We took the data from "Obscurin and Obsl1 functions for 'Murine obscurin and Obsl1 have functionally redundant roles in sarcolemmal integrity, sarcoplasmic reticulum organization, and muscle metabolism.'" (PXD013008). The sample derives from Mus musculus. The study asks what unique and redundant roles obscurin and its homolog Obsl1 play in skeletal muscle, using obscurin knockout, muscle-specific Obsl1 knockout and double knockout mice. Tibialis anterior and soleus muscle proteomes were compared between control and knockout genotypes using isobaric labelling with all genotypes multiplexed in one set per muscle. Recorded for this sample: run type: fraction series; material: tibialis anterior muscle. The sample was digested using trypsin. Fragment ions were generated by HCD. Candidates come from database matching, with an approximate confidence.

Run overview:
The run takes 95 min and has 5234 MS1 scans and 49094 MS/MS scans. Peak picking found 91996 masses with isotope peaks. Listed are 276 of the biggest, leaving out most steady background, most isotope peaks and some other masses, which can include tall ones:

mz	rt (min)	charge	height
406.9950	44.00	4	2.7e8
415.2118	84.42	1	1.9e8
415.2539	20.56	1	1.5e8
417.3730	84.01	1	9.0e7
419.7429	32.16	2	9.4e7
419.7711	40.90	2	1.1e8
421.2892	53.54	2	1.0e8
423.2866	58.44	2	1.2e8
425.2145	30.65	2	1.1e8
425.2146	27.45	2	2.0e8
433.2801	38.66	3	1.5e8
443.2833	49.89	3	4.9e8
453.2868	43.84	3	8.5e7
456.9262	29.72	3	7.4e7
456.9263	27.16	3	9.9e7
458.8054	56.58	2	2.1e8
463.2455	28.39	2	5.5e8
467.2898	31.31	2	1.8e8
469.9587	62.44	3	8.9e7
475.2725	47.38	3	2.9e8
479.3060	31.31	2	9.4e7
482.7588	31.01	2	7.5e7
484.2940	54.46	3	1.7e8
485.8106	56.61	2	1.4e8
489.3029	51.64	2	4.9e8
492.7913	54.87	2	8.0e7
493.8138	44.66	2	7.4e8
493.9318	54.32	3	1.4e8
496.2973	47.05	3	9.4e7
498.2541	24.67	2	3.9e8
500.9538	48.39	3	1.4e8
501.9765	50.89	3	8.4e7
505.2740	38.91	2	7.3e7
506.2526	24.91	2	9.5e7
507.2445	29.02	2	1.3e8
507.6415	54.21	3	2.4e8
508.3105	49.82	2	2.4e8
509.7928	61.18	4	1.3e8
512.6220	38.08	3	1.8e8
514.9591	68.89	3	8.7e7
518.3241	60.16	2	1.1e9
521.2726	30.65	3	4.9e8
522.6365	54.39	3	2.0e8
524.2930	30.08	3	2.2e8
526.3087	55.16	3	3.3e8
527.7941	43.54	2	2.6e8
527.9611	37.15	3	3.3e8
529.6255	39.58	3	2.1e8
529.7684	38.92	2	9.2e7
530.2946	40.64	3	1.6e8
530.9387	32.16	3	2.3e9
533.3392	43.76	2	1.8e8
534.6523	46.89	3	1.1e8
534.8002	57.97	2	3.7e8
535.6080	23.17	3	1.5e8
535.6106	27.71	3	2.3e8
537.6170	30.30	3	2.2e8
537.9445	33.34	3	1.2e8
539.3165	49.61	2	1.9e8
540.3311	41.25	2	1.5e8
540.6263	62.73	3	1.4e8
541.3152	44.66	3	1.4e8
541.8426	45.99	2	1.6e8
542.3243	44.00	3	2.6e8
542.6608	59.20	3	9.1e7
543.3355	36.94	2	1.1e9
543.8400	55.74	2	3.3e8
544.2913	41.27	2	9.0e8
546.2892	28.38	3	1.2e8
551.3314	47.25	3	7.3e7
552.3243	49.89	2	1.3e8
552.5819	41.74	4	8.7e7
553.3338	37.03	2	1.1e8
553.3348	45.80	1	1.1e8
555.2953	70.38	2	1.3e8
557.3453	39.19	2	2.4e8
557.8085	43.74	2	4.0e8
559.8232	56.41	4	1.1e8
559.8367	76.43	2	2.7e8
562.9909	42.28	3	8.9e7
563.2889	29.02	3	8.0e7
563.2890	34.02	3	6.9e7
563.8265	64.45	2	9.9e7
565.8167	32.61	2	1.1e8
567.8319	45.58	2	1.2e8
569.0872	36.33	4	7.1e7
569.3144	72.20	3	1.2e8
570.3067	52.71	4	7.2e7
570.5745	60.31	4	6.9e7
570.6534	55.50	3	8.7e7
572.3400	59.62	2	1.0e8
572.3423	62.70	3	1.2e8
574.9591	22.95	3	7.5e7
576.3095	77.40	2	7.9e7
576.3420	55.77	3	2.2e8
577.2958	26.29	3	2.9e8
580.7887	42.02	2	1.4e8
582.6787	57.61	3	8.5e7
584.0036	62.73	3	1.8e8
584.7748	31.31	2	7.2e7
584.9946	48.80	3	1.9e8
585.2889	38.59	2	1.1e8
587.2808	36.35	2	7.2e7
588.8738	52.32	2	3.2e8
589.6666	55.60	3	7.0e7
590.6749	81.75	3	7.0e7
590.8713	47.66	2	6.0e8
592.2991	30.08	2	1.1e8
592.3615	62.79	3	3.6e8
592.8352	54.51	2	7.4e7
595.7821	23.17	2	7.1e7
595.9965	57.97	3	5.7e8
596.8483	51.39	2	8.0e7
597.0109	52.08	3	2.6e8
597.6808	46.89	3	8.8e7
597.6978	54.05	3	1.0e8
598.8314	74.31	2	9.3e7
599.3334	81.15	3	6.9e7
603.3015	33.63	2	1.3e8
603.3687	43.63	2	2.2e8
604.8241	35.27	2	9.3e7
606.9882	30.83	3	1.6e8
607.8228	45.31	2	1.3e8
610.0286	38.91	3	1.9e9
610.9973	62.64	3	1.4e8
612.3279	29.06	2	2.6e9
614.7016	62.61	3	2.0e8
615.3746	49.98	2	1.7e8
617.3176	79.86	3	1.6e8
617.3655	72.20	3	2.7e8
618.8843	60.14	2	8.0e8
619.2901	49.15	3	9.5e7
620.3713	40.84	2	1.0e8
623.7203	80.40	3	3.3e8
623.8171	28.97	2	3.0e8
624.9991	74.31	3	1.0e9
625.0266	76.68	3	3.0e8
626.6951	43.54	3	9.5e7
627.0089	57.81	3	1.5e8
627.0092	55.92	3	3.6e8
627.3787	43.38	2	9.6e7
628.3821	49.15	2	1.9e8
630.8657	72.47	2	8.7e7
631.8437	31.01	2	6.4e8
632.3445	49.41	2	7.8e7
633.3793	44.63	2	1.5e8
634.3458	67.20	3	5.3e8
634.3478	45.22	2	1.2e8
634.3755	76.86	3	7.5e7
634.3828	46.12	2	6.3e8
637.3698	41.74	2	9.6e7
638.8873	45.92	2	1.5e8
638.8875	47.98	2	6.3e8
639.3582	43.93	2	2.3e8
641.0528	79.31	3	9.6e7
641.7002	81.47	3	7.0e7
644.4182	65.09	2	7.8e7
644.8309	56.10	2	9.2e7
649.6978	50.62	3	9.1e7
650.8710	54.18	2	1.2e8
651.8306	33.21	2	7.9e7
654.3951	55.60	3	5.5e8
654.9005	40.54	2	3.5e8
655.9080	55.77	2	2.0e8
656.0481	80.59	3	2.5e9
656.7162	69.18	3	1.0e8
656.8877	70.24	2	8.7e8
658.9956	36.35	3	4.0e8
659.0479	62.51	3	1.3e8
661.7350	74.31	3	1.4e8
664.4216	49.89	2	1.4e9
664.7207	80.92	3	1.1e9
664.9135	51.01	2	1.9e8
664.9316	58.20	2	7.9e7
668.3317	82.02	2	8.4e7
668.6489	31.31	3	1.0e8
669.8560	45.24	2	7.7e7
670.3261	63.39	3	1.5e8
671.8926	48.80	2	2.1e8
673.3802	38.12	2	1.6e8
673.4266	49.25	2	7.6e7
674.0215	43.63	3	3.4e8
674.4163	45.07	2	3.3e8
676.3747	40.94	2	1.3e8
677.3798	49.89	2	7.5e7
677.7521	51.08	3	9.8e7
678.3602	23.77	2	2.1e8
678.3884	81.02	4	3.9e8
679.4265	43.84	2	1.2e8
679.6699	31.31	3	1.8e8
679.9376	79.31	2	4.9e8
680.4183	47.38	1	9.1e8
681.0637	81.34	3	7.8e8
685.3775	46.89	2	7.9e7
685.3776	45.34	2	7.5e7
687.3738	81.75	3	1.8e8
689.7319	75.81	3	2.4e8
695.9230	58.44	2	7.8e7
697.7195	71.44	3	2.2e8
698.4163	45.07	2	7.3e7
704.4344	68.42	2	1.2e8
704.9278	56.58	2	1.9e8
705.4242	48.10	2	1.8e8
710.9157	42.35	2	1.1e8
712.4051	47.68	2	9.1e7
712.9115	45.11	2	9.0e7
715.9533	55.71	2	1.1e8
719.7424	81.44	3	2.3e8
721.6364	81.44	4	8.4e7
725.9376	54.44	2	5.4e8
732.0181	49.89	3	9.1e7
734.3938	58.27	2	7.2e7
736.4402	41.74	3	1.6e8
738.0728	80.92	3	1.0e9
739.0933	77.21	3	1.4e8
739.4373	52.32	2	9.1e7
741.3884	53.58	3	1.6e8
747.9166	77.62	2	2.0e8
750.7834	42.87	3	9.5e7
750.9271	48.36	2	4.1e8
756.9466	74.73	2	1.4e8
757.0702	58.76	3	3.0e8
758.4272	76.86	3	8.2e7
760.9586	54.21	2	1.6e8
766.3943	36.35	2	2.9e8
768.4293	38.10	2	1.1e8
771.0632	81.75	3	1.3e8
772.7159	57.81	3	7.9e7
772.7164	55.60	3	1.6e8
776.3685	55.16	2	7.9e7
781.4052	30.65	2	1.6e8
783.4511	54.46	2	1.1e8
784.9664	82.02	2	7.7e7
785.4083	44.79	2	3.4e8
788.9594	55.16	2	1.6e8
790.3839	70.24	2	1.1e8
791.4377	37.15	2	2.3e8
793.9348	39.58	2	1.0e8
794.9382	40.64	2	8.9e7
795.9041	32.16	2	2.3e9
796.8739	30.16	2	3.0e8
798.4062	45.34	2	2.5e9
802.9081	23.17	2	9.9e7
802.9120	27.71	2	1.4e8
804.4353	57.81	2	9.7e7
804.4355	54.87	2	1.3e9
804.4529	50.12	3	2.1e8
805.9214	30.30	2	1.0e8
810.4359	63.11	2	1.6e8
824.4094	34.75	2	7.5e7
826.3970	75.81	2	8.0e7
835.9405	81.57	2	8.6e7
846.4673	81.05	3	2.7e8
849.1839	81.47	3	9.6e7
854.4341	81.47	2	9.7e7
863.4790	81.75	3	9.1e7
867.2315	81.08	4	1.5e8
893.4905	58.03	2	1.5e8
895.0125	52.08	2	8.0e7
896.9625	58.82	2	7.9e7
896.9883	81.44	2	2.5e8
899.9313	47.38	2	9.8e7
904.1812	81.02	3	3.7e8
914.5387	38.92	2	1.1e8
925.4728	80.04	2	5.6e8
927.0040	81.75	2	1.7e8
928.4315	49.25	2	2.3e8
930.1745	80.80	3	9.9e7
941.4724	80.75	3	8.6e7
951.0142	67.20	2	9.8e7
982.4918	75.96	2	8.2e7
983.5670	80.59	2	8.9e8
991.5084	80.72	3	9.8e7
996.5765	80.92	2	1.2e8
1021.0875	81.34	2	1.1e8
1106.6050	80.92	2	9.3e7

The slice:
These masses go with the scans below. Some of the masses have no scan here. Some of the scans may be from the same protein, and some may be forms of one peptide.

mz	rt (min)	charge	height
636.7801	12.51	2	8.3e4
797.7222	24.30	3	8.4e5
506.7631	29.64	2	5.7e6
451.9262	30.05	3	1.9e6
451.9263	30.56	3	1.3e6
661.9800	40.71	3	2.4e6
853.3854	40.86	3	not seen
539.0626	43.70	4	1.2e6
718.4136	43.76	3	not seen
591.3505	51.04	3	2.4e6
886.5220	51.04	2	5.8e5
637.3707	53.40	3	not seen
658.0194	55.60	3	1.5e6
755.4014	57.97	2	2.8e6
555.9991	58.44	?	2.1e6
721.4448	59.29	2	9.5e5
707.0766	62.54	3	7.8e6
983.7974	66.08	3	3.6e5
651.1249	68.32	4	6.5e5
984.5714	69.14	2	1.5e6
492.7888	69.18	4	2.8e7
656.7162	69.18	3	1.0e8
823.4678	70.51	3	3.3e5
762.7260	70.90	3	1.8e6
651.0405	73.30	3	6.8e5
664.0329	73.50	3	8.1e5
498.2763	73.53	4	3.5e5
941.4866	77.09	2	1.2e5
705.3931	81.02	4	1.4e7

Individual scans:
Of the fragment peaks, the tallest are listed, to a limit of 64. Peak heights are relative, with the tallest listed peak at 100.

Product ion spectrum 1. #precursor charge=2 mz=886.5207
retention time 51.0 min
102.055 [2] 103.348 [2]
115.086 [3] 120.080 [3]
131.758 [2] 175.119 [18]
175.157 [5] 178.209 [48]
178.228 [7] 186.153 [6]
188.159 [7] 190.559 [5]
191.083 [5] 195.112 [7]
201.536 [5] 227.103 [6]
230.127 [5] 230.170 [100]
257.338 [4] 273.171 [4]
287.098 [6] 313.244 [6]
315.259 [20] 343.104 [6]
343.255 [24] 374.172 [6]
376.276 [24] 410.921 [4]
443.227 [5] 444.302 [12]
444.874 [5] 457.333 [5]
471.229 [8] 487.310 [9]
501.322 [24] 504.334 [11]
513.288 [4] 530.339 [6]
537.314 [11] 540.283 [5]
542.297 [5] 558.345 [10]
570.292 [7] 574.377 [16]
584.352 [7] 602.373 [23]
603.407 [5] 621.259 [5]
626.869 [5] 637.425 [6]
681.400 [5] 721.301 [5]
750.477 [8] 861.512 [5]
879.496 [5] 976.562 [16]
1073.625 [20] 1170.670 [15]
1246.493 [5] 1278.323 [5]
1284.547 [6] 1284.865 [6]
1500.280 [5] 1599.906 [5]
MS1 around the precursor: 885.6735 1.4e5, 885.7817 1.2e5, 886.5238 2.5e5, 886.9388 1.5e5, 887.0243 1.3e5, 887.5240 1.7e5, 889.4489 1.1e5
Possible peptides: {"(tmt)-ITGTPPPEFVQK(tmt)": "very high"}
Ion assignments: immonium E at 102.055, immonium F at 120.080, intact tag at 230.170, a1 at 315.259, b1 at 343.255, int(PEF) at 374.172, y1 at 376.276, b2 at 444.302, y2-NH3 at 487.310, b3 at 501.322, y2 at 504.334, y7 2+ at 537.314, int(PPEFV) at 570.292, a4 at 574.377, b4-H2O at 584.352, b4 at 602.373, y3 at 603.407, y4 at 750.477, y5-H2O at 861.512, y6 at 976.562, y7 at 1073.625, y8 at 1170.670

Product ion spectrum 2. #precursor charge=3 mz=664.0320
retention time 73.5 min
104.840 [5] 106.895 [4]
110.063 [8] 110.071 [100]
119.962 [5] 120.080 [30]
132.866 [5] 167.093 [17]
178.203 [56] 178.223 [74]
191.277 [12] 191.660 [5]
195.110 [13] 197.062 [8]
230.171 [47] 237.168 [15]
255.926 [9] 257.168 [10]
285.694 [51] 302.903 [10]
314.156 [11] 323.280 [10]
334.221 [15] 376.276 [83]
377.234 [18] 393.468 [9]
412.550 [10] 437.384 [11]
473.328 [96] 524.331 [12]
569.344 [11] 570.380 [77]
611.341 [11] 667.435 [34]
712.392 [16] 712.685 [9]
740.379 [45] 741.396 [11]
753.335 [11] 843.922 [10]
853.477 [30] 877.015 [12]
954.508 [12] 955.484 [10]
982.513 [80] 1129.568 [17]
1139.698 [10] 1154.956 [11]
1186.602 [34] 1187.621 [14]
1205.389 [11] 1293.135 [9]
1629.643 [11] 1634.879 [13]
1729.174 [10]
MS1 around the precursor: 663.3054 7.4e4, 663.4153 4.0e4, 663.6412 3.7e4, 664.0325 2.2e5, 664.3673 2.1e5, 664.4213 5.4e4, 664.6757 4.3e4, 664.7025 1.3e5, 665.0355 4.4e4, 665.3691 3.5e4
Possible peptides: {"(tmt)-FFSELEFGHPPPK(tmt)": "very high"}
Ion assignments: immonium H at 110.071, immonium F at 120.080, intact tag at 230.171, y2 2+ at 237.168, y3 2+ at 285.694, y4 2+ at 334.221, y1 at 376.276, b1 at 377.234, y2 at 473.328, y3 at 570.380, b3 at 611.341, y4 at 667.435, a4 at 712.392, b4 at 740.379, b5 at 853.477, a6 at 954.508, b6 at 982.513, b7 at 1129.568, b8 at 1186.602

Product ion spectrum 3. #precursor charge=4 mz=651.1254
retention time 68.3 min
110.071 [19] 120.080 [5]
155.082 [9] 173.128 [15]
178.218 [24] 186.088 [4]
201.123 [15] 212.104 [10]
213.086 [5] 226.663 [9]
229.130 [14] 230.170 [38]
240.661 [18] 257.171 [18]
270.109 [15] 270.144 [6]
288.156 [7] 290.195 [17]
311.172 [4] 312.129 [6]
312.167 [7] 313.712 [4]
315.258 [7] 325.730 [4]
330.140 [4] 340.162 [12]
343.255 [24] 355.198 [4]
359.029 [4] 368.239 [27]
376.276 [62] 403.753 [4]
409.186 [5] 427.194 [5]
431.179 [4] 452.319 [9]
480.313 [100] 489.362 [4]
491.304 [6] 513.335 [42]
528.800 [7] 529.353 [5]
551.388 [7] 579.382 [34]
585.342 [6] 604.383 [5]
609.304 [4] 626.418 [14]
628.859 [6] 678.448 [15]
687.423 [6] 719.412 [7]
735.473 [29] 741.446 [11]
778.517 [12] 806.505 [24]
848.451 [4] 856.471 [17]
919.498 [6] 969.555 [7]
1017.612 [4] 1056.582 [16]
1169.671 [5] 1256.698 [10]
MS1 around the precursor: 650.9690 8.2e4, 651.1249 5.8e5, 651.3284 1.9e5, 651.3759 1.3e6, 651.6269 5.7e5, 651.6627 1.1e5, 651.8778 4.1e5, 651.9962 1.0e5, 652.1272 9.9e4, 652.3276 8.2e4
Possible peptides: {"(tmt)-LHVVGAPGGQSLSLSLDDLHK(tmt)": "very high"}
Ion assignments: immonium H at 110.071, int(PG) at 155.082, int(SL-CO) at 173.128, int(GQ) at 186.088, int(SL) at 201.123, int(PGG) at 212.104, intact tag at 230.170, b2 2+ at 240.661, y2 2+ at 257.171, int(SLS-H2O) at 270.144, int(SLS) at 288.156, b3 2+ at 290.195, y3 2+ at 313.712, a1 at 315.258, int(GGQS) at 330.140, int(PGGQ) at 340.162, b1 at 343.255, b5 2+ at 368.239, y1 at 376.276, b6 2+ at 403.753, int(PGGQS) at 427.194, int(SLDD) at 431.179, a2 at 452.319, b2 at 480.313, y2 at 513.335, y7 2+ at 528.800, a3 at 551.388, b3 at 579.382, y8 2+ at 585.342, y3 at 626.418, y9 2+ at 628.859, b4 at 678.448, b5 at 735.473, y4 at 741.446, a6 at 778.517, b6 at 806.505, y5 at 856.471, y6 at 969.555, b9 at 1017.612, y7 at 1056.582, y8 at 1169.671, y9 at 1256.698

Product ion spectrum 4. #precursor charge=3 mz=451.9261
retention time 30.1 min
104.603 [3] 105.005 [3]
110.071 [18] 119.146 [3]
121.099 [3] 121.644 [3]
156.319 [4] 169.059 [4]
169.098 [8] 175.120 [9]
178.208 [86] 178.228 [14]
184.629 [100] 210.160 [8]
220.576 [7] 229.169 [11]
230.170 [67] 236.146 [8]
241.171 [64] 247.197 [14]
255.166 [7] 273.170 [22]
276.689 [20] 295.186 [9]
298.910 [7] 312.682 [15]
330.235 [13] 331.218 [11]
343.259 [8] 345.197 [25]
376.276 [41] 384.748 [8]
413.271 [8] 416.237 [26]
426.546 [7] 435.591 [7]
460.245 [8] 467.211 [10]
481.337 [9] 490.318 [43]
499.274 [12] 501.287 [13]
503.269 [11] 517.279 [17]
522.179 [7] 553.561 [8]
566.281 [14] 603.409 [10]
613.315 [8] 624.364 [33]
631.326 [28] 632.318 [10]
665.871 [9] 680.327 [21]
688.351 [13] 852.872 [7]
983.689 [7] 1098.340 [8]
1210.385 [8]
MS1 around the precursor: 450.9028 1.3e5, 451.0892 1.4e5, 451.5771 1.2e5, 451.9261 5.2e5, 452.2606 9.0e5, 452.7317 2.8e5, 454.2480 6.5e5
Possible peptides: {"(tmt)-LIC(cam)NTM(ox)K(tmt)": "moderate"}
Ion assignments: intact tag at 230.170, y3 2+ at 312.682, b1 at 343.259, y1 at 376.276, y3 at 624.364

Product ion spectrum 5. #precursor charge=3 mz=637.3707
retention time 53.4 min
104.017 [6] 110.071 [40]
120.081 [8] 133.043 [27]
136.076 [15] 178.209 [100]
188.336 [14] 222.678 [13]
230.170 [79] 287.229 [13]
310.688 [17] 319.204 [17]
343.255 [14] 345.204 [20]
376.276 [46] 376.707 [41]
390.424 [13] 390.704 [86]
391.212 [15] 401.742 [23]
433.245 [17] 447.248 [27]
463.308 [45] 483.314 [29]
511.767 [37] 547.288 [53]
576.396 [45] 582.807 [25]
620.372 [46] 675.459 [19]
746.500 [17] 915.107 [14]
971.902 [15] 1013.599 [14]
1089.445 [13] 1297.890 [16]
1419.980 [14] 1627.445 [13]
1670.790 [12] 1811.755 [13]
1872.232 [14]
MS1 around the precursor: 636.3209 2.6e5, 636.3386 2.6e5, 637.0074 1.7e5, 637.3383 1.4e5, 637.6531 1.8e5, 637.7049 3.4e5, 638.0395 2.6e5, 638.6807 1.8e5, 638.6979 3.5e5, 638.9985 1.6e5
Possible peptides: {"(tmt)-PVGHC(cam)LEAAAVLSK(tmt)": "very high"}
Ion assignments: immonium H at 110.071, immonium C(cam) at 133.043, intact tag at 230.170, b4 2+ at 310.688, y1 at 376.276, b5 2+ at 390.704, b6 2+ at 447.248, y2 at 463.308, b3 at 483.314, b7 2+ at 511.767, b8 2+ at 547.288, y3 at 576.396, b9 2+ at 582.807, b4 at 620.372, y4 at 675.459, y5 at 746.500

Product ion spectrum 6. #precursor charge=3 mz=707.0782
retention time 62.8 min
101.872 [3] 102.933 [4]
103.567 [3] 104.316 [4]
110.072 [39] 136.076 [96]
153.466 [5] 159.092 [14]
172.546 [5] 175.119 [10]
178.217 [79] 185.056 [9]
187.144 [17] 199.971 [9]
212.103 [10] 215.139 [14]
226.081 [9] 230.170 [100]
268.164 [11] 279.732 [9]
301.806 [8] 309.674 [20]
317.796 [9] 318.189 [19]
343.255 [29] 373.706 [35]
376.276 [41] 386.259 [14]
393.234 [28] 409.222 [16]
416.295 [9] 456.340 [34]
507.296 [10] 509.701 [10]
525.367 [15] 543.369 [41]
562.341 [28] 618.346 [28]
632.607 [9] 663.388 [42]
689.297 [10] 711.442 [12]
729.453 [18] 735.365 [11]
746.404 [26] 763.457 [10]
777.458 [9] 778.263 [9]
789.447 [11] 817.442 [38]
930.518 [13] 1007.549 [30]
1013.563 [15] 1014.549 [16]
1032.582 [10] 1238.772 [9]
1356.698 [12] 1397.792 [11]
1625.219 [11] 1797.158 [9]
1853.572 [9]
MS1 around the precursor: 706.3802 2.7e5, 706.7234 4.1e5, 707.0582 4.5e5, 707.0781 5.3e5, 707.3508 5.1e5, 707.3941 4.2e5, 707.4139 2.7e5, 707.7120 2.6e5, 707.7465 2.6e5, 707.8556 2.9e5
Possible peptides: {"(tmt)-YPQQAITIAQITGEK(tmt)": "very high"}
Ion assignments: immonium Y at 136.076, intact tag at 230.170, y1 at 376.276, b1 at 393.234, y3 at 562.341, b3 at 618.346, y4 at 663.388, b4 at 746.404, a5 at 789.447, b5 at 817.442, b6 at 930.518, b7-H2O at 1013.563, b7-NH3 at 1014.549

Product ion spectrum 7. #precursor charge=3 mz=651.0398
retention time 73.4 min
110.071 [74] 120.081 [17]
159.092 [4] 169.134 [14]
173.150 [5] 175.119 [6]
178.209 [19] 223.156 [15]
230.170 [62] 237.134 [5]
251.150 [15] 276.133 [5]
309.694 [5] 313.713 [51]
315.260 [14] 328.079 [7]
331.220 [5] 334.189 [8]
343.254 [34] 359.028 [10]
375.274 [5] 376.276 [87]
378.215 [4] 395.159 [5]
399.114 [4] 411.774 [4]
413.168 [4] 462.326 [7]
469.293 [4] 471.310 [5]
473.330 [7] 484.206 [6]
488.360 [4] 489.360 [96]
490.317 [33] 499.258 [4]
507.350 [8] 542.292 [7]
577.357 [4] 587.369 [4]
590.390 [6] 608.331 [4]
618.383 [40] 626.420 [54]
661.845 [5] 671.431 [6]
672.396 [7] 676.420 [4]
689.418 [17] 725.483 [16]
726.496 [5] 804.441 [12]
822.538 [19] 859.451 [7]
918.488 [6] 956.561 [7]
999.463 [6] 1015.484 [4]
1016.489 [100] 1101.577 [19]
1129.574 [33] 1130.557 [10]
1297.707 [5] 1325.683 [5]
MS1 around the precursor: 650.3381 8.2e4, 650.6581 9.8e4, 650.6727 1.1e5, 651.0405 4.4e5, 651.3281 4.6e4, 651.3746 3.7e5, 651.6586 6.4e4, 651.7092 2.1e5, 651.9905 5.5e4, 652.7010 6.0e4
Possible peptides: {"(tmt)-LFQADN(-nh3)DLPVHLK(tmt)": "low"}
Ion assignments: immonium H at 110.071, immonium F at 120.081, int(HL-CO) at 223.156, intact tag at 230.170, int(VH) at 237.134, int(HL) at 251.150, int(FQ) at 276.133, y3 2+ at 313.713, a1 at 315.260, int(DN(-nh3)D) at 328.079, int(PVH) at 334.189, b1 at 343.254, y1 at 376.276, int(ADN(-nh3)D) at 399.114, y5 2+ at 411.774, a2 at 462.326, y2 at 489.360, b2 at 490.317, a3 at 590.390, b3 at 618.383, y3 at 626.420, b4-NH3 at 672.396, b4 at 689.418, y4 at 725.483, b5 at 804.441, y5 at 822.538, b7-NH3 at 999.463, b7 at 1016.489, a8 at 1101.577, b8 at 1129.574, a10 at 1297.707, b10 at 1325.683

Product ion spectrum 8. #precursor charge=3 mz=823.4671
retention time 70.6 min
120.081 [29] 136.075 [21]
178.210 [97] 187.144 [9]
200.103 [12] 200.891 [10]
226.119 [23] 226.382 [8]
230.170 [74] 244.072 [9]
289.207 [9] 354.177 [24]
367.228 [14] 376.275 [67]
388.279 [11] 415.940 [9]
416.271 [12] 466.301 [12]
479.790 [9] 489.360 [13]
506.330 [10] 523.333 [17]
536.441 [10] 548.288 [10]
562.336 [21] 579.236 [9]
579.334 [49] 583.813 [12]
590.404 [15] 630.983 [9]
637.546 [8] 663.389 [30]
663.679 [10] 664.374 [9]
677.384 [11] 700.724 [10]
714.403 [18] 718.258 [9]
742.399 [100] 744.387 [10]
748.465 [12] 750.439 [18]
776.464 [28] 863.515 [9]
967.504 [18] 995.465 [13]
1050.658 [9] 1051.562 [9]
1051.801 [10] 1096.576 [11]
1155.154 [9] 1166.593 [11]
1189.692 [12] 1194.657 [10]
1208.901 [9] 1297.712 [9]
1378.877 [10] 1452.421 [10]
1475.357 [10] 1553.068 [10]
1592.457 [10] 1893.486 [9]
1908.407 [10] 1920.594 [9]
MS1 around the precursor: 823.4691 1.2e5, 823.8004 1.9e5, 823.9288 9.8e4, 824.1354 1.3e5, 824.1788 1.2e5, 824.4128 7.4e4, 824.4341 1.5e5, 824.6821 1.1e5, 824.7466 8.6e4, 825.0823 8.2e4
Relative to scan 6, this peptide measures about 349.17 Da heavier. Shared peaks include that scan's y1, y3 and y4. Shifted by that mass: scan 6's b1 to 742.399 (b4 here), b3 to 967.504 (b6 here), b5 to 1166.593 (b8 here).
Possible peptides: {"(tmt)-SVYYPQQAITIAQITGEK(tmt)": "very high"}
Ion assignments: immonium Y at 136.075, intact tag at 230.170, a1 at 289.207, int(PQQ) at 354.177, y1 at 376.275, a2 at 388.279, b2 at 416.271, y3 at 562.336, b3 at 579.334, y4 at 663.389, a4 at 714.403, b4 at 742.399, y5 at 776.464, b6 at 967.504, b8 at 1166.593, y9 at 1189.692

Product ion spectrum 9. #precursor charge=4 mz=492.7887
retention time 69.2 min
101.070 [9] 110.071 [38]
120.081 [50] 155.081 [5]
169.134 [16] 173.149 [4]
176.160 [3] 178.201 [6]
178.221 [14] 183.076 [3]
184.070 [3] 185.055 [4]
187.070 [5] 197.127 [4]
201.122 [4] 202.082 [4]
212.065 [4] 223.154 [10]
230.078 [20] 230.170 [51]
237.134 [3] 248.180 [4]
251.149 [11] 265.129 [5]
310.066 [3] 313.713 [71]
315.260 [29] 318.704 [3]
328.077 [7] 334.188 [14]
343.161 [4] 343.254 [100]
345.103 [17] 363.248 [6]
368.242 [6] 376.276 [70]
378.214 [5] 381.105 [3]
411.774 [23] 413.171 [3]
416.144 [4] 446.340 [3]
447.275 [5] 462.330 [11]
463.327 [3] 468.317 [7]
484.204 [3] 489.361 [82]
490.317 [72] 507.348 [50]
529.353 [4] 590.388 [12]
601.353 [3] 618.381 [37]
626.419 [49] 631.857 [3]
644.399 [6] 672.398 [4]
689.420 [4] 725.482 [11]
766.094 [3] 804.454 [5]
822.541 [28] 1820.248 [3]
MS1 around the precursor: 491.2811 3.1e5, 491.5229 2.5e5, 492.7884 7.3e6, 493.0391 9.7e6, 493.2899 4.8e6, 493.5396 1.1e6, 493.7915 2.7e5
Possible peptides: {"(tmt)-LFQADNDLPVHLK(tmt)": "very high"}
Ion assignments: immonium Q at 101.070, immonium H at 110.071, immonium F at 120.081, int(PV-CO) at 169.134, int(AD) at 187.070, int(PV) at 197.127, int(DN-CO) at 202.082, int(HL-CO) at 223.154, int(DN) at 230.078, intact tag at 230.170, int(VH) at 237.134, int(HL) at 251.149, y3 2+ at 313.713, a1 at 315.260, int(PVH) at 334.188, int(NDL) at 343.161, b1 at 343.254, int(DND) at 345.103, y4 2+ at 363.248, y1 at 376.276, y5 2+ at 411.774, int(ADND) at 416.144, int(LPVH) at 447.275, a2 at 462.330, y6 2+ at 468.317, y2 at 489.361, a3 at 590.388, b3-NH3 at 601.353, b3 at 618.381, y3 at 626.419, y9-NH3 2+ at 631.857, b4-NH3 at 672.398, b4 at 689.420, y4 at 725.482, y5 at 822.541

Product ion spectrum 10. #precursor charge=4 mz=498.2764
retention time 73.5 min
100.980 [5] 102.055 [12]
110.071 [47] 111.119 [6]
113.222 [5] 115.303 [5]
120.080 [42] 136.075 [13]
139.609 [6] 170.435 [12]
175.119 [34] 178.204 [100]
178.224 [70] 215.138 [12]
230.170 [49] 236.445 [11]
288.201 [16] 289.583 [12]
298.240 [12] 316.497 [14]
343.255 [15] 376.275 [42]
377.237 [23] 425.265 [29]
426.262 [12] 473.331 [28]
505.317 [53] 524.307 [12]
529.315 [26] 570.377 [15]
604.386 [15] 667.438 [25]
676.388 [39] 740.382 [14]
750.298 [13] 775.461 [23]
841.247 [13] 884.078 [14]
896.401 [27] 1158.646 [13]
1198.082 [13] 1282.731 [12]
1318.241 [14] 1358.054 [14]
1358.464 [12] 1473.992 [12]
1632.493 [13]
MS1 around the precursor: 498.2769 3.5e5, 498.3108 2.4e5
Same neutral mass as scan 2, at another charge and at about the same time. Shared peaks include that scan's b1, b4, y1, y2, y3 and y4.
Possible peptides: {"(tmt)-FFSELEFGHPPPK(tmt)": "very high"}
Ion assignments: immonium E at 102.055, immonium H at 110.071, immonium F at 120.080, intact tag at 230.170, y1 at 376.275, b1 at 377.237, y2 at 473.331, b2 at 524.307, y3 at 570.377, y4 at 667.438, b4 at 740.382

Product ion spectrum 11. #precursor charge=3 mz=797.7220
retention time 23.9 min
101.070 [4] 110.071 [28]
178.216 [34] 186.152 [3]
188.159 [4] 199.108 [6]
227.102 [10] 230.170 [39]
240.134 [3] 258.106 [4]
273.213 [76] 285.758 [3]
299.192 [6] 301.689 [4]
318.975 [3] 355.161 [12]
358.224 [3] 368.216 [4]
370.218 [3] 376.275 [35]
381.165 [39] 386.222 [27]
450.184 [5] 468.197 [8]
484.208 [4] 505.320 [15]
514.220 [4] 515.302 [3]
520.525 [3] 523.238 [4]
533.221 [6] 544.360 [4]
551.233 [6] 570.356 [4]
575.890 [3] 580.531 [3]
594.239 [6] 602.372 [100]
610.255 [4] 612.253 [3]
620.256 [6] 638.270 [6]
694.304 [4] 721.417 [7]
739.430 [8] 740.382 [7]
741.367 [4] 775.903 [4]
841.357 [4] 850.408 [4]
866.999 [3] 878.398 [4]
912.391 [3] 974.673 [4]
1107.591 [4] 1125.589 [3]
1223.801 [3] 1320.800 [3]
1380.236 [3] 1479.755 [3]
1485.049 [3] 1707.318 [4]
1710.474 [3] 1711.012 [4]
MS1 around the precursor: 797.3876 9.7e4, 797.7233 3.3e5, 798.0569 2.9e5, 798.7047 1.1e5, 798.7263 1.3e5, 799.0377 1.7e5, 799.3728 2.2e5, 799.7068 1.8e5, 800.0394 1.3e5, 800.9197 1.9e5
Possible peptides: {"(tmt)-C(triox)STSGQAPEQEGSLHPEK(tmt)": "high"}
Ion assignments: immonium Q at 101.070, immonium H at 110.071, int(PE-CO) at 199.108, int(PE) at 227.102, intact tag at 230.170, y3 2+ at 301.689, int(PEQ) at 355.161, y4 2+ at 370.218, y1 at 376.275, b1 at 381.165, b2-H2O at 450.184, b2 at 468.197, y2 at 505.320, b3-H2O at 551.233, y3 at 602.372, b4-H2O at 638.270, y4-H2O at 721.417, y4 at 739.430, y11 2+ at 740.382, y12 2+ at 775.903, b6 at 841.357, b7 at 912.391, y8-H2O at 1107.591, y11 at 1479.755

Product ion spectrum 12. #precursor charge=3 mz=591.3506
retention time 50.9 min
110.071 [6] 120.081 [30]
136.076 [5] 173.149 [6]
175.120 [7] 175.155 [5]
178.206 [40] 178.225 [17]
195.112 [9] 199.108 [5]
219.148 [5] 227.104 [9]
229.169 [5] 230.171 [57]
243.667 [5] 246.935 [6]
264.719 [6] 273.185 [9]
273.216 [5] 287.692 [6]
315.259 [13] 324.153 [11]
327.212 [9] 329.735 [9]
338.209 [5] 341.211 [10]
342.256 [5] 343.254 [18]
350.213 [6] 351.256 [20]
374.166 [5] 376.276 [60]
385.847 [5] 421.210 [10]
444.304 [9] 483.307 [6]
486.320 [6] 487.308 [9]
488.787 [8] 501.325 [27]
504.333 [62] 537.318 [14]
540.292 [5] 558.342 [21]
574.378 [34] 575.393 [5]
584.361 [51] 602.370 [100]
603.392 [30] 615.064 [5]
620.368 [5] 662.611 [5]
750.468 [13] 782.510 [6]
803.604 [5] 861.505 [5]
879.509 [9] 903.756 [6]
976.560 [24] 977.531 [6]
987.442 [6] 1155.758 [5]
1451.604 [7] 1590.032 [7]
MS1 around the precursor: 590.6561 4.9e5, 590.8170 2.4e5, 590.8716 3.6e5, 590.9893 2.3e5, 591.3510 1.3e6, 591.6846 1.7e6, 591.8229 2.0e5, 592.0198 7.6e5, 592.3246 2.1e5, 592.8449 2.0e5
Same neutral mass as scan 1, in a different charge state and at about the same time. Shared peaks include that scan's b2, b3, b4, y1, y2, y4, y6 and y7 2+.
Possible peptides: {"(tmt)-ITGTPPPEFVQK(tmt)": "very high"}
Ion assignments: immonium F at 120.081, int(PP) at 195.112, int(TP) at 199.108, int(PE) at 227.104, intact tag at 230.171, a1 at 315.259, int(PPE) at 324.153, b1 at 343.254, y1 at 376.276, int(PPPE) at 421.210, b2 at 444.304, b3-H2O at 483.307, y2-H2O at 486.320, y2-NH3 at 487.308, y6 2+ at 488.787, b3 at 501.325, y2 at 504.333, y7 2+ at 537.318, a4 at 574.378, b4-H2O at 584.361, b4 at 602.370, y3 at 603.392, y4 at 750.468, y5-H2O at 861.505, y5 at 879.509, y6 at 976.560

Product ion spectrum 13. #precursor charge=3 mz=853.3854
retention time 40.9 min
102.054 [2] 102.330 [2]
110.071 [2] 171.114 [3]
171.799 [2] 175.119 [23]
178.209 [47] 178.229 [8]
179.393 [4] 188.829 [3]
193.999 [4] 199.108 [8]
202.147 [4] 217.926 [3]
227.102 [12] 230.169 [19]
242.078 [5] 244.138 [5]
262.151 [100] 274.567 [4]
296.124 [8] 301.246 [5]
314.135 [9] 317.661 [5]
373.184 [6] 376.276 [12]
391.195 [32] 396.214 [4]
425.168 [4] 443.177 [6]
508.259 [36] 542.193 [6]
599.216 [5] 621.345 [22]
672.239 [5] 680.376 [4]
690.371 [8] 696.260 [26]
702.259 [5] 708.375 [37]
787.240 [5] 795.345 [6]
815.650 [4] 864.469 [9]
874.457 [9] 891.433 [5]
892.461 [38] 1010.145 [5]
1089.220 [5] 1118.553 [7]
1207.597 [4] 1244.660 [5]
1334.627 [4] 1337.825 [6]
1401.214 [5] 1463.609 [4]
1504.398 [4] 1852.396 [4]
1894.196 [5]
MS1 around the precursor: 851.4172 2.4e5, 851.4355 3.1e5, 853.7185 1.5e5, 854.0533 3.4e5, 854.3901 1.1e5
Possible peptides: {"(tmt)-YDISPSPESEGDSAVVPGC(triox)ESR": "high"}
Ion assignments: immonium E at 102.054, int(AV) at 171.114, y1 at 175.119, int(PE-CO) at 199.108, int(PE) at 227.102, intact tag at 230.169, y2-H2O at 244.138, y2 at 262.151, int(SPE-H2O) at 296.124, int(SPE) at 314.135, y3-H2O at 373.184, y3 at 391.195, int(PESE) at 443.177, b2 at 508.259, y4 at 542.193, y5 at 599.216, b3 at 621.345, a4 at 680.376, b4-H2O at 690.371, y6 at 696.260, b4 at 708.375, a6 at 864.469, b6-H2O at 874.457, b6 at 892.461, b8 at 1118.553, b10 at 1334.627

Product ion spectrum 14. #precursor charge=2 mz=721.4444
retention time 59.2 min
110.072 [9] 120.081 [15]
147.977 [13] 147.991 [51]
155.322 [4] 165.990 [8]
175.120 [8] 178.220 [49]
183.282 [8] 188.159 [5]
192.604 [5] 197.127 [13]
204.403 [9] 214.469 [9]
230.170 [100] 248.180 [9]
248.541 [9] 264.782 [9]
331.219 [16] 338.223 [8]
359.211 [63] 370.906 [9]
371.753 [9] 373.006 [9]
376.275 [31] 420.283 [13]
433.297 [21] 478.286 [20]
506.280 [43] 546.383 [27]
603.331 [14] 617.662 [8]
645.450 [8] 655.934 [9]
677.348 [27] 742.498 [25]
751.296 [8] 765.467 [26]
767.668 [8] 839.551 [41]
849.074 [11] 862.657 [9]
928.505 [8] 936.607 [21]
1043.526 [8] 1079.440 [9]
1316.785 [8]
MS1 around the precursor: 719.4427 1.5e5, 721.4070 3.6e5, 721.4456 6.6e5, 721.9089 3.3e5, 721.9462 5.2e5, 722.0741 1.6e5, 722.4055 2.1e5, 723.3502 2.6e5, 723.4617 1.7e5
Possible peptides: {"(tmt)-EFPPPVLGK(tmt)": "very high"}
Ion assignments: immonium F at 120.081, int(PV) at 197.127, intact tag at 230.170, a1 at 331.219, b1 at 359.211, y5 2+ at 371.753, y1 at 376.275, y6 2+ at 420.283, y2 at 433.297, a2 at 478.286, b2 at 506.280, y3 at 546.383, b3 at 603.331, y4 at 645.450, y5 at 742.498, y6 at 839.551, y7 at 936.607

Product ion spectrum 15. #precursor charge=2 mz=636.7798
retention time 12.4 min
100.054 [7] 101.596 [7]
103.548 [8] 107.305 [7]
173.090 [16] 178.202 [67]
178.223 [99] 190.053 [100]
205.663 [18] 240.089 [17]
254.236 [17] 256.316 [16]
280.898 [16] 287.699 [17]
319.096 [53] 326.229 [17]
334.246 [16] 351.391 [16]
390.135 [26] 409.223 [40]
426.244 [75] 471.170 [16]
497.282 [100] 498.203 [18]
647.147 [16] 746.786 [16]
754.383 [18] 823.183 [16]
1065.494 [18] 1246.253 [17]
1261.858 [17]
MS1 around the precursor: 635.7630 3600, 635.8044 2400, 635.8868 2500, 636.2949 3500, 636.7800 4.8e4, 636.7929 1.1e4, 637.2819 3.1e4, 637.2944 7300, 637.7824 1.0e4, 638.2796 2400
Possible peptides: {"(ac)-M(ox)EAEAADAPPGR": "very high"}
Ion assignments: b1 at 190.053, b2 at 319.096, b3 at 390.135, y4-NH3 at 409.223, y4 at 426.244, y5 at 497.282, y8 at 754.383, y11-H2O at 1065.494

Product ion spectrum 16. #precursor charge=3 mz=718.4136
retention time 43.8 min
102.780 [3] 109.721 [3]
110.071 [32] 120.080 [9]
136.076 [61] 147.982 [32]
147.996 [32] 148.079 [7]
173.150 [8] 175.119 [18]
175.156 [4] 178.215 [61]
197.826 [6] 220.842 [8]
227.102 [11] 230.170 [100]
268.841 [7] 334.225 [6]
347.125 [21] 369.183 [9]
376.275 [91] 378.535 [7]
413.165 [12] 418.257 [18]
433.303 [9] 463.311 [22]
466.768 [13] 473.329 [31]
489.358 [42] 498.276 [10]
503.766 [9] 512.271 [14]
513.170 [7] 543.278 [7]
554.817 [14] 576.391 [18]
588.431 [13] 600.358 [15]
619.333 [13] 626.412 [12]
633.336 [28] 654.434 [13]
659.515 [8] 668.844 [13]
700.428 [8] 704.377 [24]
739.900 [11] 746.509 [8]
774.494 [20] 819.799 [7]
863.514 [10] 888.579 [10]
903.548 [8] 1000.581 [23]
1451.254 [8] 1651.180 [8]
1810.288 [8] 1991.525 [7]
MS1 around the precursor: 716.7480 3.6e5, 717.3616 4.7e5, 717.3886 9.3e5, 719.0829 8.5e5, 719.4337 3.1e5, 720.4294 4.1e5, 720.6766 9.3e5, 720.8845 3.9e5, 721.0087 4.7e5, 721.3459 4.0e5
Compared with scan 5, this peptide measures about 243.13 Da heavier. Recurring here: that scan's y1, y2, y3 and y5. Shifted by that mass, divided by the ion's charge: scan 5's b4 to 863.514 (b6 here), b5 2+ to 512.271 (b7 2+ here), b7 2+ to 633.336 (b9 2+ here), b8 2+ to 668.844 (b10 2+ here), b9 2+ to 704.377 (b11 2+ here).
Possible peptides: {"(tmt)-SRPVGHC(cam)LEAAAVLSK(tmt)": "very high"}
Ion assignments: immonium H at 110.071, intact tag at 230.170, y1 at 376.275, y2 at 463.311, b7-NH3 2+ at 503.766, b7 2+ at 512.271, y3 at 576.391, b9 2+ at 633.336, b10 2+ at 668.844, b11 2+ at 704.377, b12 2+ at 739.900, y5 at 746.509, b6 at 863.514, y7 at 888.579, y8-NH3 at 1000.581

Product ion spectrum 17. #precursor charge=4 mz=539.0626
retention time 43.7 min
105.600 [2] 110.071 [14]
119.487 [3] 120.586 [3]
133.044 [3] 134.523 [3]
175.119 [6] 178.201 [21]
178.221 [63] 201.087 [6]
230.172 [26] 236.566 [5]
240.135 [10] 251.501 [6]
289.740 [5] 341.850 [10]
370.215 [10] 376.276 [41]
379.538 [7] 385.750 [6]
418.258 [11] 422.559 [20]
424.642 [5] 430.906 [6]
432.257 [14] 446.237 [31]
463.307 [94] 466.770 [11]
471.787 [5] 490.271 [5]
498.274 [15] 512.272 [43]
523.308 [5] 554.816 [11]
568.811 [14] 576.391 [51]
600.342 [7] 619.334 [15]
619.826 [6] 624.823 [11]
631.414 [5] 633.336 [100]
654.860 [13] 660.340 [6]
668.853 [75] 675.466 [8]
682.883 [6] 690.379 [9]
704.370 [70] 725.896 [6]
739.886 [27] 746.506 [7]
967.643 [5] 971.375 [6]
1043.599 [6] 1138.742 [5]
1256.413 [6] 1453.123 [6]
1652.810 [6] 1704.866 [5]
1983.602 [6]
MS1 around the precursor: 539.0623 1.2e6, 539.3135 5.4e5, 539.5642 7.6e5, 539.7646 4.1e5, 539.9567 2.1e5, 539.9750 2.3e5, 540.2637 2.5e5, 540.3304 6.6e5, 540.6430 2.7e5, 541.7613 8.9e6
The same neutral mass as scan 16, at another charge and at about the same time. Recurring here: that scan's b9 2+, b10 2+, b11 2+, b12 2+, y1, y2, y3 and y5.
Possible peptides: {"(tmt)-SRPVGHC(cam)LEAAAVLSK(tmt)": "very high"}
Ion assignments: immonium H at 110.071, immonium C(cam) at 133.044, int(EA) at 201.087, intact tag at 230.172, b7 3+ at 341.850, y1 at 376.276, b9 3+ at 422.559, b6 2+ at 432.257, b10 3+ at 446.237, y2 at 463.307, b7 2+ at 512.272, b8 2+ at 568.811, y3 at 576.391, b9-NH3 2+ at 624.823, b9 2+ at 633.336, b10-NH3 2+ at 660.340, b10 2+ at 668.853, y4 at 675.466, b11 2+ at 704.370, b12 2+ at 739.886, y5 at 746.506

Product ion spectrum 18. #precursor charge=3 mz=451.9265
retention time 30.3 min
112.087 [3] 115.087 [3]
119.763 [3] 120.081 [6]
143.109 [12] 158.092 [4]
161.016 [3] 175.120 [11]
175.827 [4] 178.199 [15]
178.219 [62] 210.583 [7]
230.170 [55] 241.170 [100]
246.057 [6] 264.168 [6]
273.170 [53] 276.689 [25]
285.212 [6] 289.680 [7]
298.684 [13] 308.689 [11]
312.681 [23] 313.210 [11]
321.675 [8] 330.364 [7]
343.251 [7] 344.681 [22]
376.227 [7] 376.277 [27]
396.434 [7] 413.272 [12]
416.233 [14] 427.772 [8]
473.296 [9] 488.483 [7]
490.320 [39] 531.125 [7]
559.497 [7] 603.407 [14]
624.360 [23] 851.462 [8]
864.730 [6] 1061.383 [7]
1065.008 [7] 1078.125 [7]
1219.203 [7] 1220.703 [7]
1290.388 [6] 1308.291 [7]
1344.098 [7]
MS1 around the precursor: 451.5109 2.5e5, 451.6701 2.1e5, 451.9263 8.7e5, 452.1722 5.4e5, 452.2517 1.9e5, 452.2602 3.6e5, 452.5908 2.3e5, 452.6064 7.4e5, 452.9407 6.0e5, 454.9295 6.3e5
Possible peptides: {"(tmt)-LIC(cam)NTM(ox)K(tmt)": "high"}
Ion assignments: intact tag at 230.170, y3 2+ at 312.681, b1 at 343.251, y1 at 376.277, y3 at 624.360

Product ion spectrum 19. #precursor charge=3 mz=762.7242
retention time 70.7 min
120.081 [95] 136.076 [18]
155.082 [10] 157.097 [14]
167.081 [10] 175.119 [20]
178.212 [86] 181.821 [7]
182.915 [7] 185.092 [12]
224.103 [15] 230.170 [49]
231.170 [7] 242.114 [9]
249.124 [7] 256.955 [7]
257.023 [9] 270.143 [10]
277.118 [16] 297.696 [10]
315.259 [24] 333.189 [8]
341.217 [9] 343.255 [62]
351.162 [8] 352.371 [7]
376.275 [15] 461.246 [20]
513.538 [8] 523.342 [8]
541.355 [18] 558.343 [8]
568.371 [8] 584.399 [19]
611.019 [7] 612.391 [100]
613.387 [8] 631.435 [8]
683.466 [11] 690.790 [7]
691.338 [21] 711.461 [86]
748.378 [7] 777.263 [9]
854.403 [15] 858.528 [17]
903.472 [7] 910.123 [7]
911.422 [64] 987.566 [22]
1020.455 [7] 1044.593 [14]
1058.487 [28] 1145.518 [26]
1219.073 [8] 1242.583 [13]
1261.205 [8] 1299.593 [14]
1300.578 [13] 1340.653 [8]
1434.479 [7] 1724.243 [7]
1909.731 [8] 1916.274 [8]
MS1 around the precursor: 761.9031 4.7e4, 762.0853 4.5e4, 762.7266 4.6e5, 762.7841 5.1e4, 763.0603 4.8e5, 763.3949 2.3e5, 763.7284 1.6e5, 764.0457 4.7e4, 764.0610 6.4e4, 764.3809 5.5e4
Possible peptides: {"(tmt)-LPTAVFEGPSFGYTEQSAR": "very high"}
Ion assignments: immonium F at 120.081, immonium Y at 136.076, int(GP) at 155.082, int(PS-CO) at 157.097, int(PS-H2O) at 167.081, y1 at 175.119, int(PS) at 185.092, int(GPS-H2O) at 224.103, intact tag at 230.170, int(GPS) at 242.114, int(FE-CO) at 249.124, int(PTA) at 270.143, int(FE) at 277.118, a1 at 315.259, y3 at 333.189, b1 at 343.255, y4 at 461.246, b3-H2O at 523.342, b3 at 541.355, a4 at 584.399, b4 at 612.391, a5 at 683.466, y6 at 691.338, b5 at 711.461, y7 at 854.403, b6 at 858.528, y8 at 911.422, b7 at 987.566, b8 at 1044.593, y9 at 1058.487, y10 at 1145.518, y11 at 1242.583, y12 at 1299.593

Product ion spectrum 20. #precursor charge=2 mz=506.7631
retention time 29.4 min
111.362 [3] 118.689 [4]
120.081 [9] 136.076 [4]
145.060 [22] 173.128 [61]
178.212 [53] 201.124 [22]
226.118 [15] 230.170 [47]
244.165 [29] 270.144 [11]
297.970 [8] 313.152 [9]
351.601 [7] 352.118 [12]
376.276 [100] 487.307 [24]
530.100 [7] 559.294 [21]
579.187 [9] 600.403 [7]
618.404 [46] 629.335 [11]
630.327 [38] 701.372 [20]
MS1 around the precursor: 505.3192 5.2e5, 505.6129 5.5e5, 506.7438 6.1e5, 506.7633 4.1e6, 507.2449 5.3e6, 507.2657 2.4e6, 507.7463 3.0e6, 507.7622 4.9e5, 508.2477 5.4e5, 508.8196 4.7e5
Possible peptides: unidentified

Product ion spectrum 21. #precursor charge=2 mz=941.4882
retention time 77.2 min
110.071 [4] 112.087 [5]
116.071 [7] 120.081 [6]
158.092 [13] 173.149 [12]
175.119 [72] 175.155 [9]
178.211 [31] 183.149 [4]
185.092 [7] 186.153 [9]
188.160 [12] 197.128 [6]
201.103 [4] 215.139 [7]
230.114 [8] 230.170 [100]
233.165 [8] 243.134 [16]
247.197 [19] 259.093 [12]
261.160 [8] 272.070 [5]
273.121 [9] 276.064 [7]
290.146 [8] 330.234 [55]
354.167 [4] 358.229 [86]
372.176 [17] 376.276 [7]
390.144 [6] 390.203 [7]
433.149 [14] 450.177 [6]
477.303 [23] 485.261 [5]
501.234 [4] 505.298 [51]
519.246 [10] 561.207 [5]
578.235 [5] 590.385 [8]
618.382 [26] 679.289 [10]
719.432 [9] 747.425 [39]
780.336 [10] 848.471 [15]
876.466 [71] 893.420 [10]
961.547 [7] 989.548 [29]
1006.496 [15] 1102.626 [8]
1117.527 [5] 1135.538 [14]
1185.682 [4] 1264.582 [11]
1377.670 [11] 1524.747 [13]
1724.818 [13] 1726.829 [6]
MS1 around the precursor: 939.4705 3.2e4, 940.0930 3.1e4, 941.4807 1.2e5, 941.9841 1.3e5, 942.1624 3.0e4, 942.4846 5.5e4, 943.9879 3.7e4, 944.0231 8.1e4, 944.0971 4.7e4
Possible peptides: {"(tmt)-QFLEELLTTQC(cam)DR": "high"}
Ion assignments: immonium R-NH3 at 112.087, immonium F at 120.081, y1-NH3 at 158.092, y1 at 175.119, int(LT-H2O) at 197.128, int(LT) at 215.139, int(TQ) at 230.114, intact tag at 230.170, int(FL-CO) at 233.165, int(LE) at 243.134, int(EE) at 259.093, int(FL) at 261.160, y2-NH3 at 273.121, int(C(cam)D) at 276.064, y2 at 290.146, a1 at 330.234, int(LEE-H2O) at 354.167, b1 at 358.229, int(LEE) at 372.176, int(TQC(cam)) at 390.144, int(FLE) at 390.203, y3-NH3 at 433.149, y3 at 450.177, a2 at 477.303, int(LEEL) at 485.261, b2 at 505.298, int(FLEE) at 519.246, y4-NH3 at 561.207, y4 at 578.235, a3 at 590.385, b3 at 618.382, y5 at 679.289, a4 at 719.432, b4 at 747.425, y6 at 780.336, a5 at 848.471, b5 at 876.466, y7 at 893.420, b6 at 989.548, y8 at 1006.496, b7 at 1102.626, y9-H2O at 1117.527, y9 at 1135.538, b8-H2O at 1185.682, y10 at 1264.582, y11 at 1377.670, y12 at 1524.747

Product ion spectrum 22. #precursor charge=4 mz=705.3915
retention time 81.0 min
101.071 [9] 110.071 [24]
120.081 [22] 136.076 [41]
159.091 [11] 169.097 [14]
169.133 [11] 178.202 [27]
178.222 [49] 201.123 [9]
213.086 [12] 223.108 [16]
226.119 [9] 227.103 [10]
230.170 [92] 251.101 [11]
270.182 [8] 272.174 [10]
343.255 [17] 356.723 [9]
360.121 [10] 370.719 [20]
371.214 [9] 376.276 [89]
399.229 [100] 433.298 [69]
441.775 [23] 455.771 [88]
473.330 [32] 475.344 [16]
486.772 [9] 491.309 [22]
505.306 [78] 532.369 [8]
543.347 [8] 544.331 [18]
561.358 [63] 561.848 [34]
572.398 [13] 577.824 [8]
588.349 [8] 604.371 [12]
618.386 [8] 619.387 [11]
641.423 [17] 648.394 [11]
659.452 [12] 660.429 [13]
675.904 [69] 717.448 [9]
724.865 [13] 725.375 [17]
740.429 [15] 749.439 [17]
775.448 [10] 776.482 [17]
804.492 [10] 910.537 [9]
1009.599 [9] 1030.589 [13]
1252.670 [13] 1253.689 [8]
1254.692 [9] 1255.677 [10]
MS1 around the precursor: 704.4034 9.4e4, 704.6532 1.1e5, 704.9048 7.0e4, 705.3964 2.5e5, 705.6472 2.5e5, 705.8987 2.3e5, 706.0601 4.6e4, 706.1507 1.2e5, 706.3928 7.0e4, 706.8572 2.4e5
Possible peptides: {"(tmt)-IYPHGLVLLDLQSYDSDVQGK(tmt)": "very high"}
Ion assignments: immonium Q at 101.071, immonium H at 110.071, immonium Y at 136.076, int(SY-CO) at 223.108, intact tag at 230.170, int(SY) at 251.101, int(GLV) at 270.182, b1 at 343.255, b4 2+ at 370.719, y1 at 376.276, b5 2+ at 399.229, y2 at 433.298, b6 2+ at 455.771, b7 2+ at 505.306, y3-H2O at 543.347, y3-NH3 at 544.331, y3 at 561.358, b8 2+ at 561.848, b9 2+ at 618.386, y4 at 660.429, b10 2+ at 675.904, b4 at 740.429, y5 at 775.448, b6 at 910.537, b7 at 1009.599

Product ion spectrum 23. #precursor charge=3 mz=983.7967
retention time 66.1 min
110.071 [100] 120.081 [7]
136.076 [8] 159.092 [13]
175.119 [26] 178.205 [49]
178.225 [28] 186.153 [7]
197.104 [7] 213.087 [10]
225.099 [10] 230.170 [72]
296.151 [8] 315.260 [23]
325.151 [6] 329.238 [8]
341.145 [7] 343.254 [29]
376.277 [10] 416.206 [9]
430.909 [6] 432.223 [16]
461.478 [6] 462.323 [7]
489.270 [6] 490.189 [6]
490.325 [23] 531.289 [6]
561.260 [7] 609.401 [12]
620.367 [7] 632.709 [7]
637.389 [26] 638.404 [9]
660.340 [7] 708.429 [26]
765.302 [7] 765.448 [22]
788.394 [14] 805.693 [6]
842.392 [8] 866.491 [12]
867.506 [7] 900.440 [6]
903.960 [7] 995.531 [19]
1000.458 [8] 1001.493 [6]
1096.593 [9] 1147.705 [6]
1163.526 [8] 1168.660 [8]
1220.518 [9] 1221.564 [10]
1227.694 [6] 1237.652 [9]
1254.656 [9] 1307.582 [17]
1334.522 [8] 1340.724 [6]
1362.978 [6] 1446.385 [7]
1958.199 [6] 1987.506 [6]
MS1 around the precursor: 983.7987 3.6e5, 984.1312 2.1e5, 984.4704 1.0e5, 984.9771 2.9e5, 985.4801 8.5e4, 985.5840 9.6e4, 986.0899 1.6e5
Possible peptides: {"(tmt)-IFFAGTETASHWSGYM(ox)EGAVEAGER at M+1": "high", "(tmt)-IFFAGTETASHW(ox)SGYMEGAVEAGER at M+1": "very low"}
Localization is not certain.
Ion assignments (first sequence): immonium H at 110.071, immonium F at 120.081, immonium Y at 136.076, immonium W at 159.092, y1 at 175.119, int(SH-CO) at 197.104, int(SH) at 225.099, intact tag at 230.170, a1 at 315.260, b1 at 343.254, y4 at 432.223, a2 at 462.323, b2 at 490.325, y5 at 561.260, a3 at 609.401, b3 at 637.389, y6 at 660.340, b4 at 708.429, b5 at 765.448, y8 at 788.394, b6 at 866.491, b7 at 995.531, b8 at 1096.593, y11-CH4SO at 1163.526, b10 at 1254.656, y13-CH4SO at 1307.582

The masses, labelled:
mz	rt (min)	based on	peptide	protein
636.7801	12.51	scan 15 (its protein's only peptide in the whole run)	(ac)-M(ox)EAEAADAPPGR	Wipi1 (rests on one peptide)
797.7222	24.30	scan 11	(tmt)-C(triox)STSGQAPEQEGSLHPEK(tmt)	Txlnb
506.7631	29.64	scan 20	unassigned	-
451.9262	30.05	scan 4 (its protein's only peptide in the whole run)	(tmt)-LIC(cam)NTM(ox)K(tmt) (uncertain)	Ralgapa1, if the peptide is right (rests on one peptide)
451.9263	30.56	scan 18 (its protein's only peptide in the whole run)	(tmt)-LIC(cam)NTM(ox)K(tmt)	Ralgapa1 (rests on one peptide)
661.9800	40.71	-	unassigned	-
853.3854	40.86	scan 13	(tmt)-YDISPSPESEGDSAVVPGC(triox)ESR	Txlnb
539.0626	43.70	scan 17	(tmt)-SRPVGHC(cam)LEAAAVLSK(tmt)	Pdhb
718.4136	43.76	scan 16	(tmt)-SRPVGHC(cam)LEAAAVLSK(tmt)	Pdhb
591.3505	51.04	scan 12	(tmt)-ITGTPPPEFVQK(tmt)	Mapk12
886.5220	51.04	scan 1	(tmt)-ITGTPPPEFVQK(tmt)	Mapk12
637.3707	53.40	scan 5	(tmt)-PVGHC(cam)LEAAAVLSK(tmt)	Pdhb
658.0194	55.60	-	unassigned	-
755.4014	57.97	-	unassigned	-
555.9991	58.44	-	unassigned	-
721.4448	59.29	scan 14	(tmt)-EFPPPVLGK(tmt)	Dhdh
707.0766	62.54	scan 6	(tmt)-YPQQAITIAQITGEK(tmt)	Apoo
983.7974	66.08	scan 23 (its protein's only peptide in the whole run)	(tmt)-IFFAGTETASHWSGYM(ox)EGAVEAGER at M+1 (site uncertain)	Maob (rests on one peptide)
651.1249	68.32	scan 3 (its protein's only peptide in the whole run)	(tmt)-LHVVGAPGGQSLSLSLDDLHK(tmt)	Suox (rests on one peptide)
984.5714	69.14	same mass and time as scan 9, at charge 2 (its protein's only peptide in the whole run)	(tmt)-LFQADNDLPVHLK(tmt)	Cox7a1 (rests on one peptide)
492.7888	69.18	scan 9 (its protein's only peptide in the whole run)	(tmt)-LFQADNDLPVHLK(tmt)	Cox7a1 (rests on one peptide)
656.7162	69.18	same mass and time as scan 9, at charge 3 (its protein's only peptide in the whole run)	(tmt)-LFQADNDLPVHLK(tmt)	Cox7a1 (rests on one peptide)
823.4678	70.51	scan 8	(tmt)-SVYYPQQAITIAQITGEK(tmt)	Apoo
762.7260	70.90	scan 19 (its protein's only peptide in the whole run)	(tmt)-LPTAVFEGPSFGYTEQSAR	Dtna (rests on one peptide)
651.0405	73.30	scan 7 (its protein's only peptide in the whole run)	(tmt)-LFQADN(-nh3)DLPVHLK(tmt) (uncertain)	Cox7a1, if the peptide is right (rests on one peptide)
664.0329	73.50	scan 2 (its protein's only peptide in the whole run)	(tmt)-FFSELEFGHPPPK(tmt)	Sorbs2 (or a close relative) (rests on one peptide)
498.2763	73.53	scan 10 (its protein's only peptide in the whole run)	(tmt)-FFSELEFGHPPPK(tmt)	Sorbs2 (or a close relative) (rests on one peptide)
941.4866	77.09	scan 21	(tmt)-QFLEELLTTQC(cam)DR	Myl11
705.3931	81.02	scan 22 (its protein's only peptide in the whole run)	(tmt)-IYPHGLVLLDLQSYDSDVQGK(tmt)	Sms (rests on one peptide)

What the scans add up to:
- Scans 5, 16 and 17: 2 peptides of Pyruvate dehydrogenase E1 component subunit beta, mitochondrial (Pdhb, Q9D051). These scans cover residues 243-258 of its 359 residues.
- Scans 6 and 8: 2 peptides of MICOS complex subunit Mic26 (Apoo, Q9DCZ4). These scans cover residues 148-165 of its 198 residues.
- Scans 11 and 13: 2 peptides of Beta-taxilin (Txlnb, Q8VBT1). These scans cover residues 36-53 and 634-655 of its 685 residues.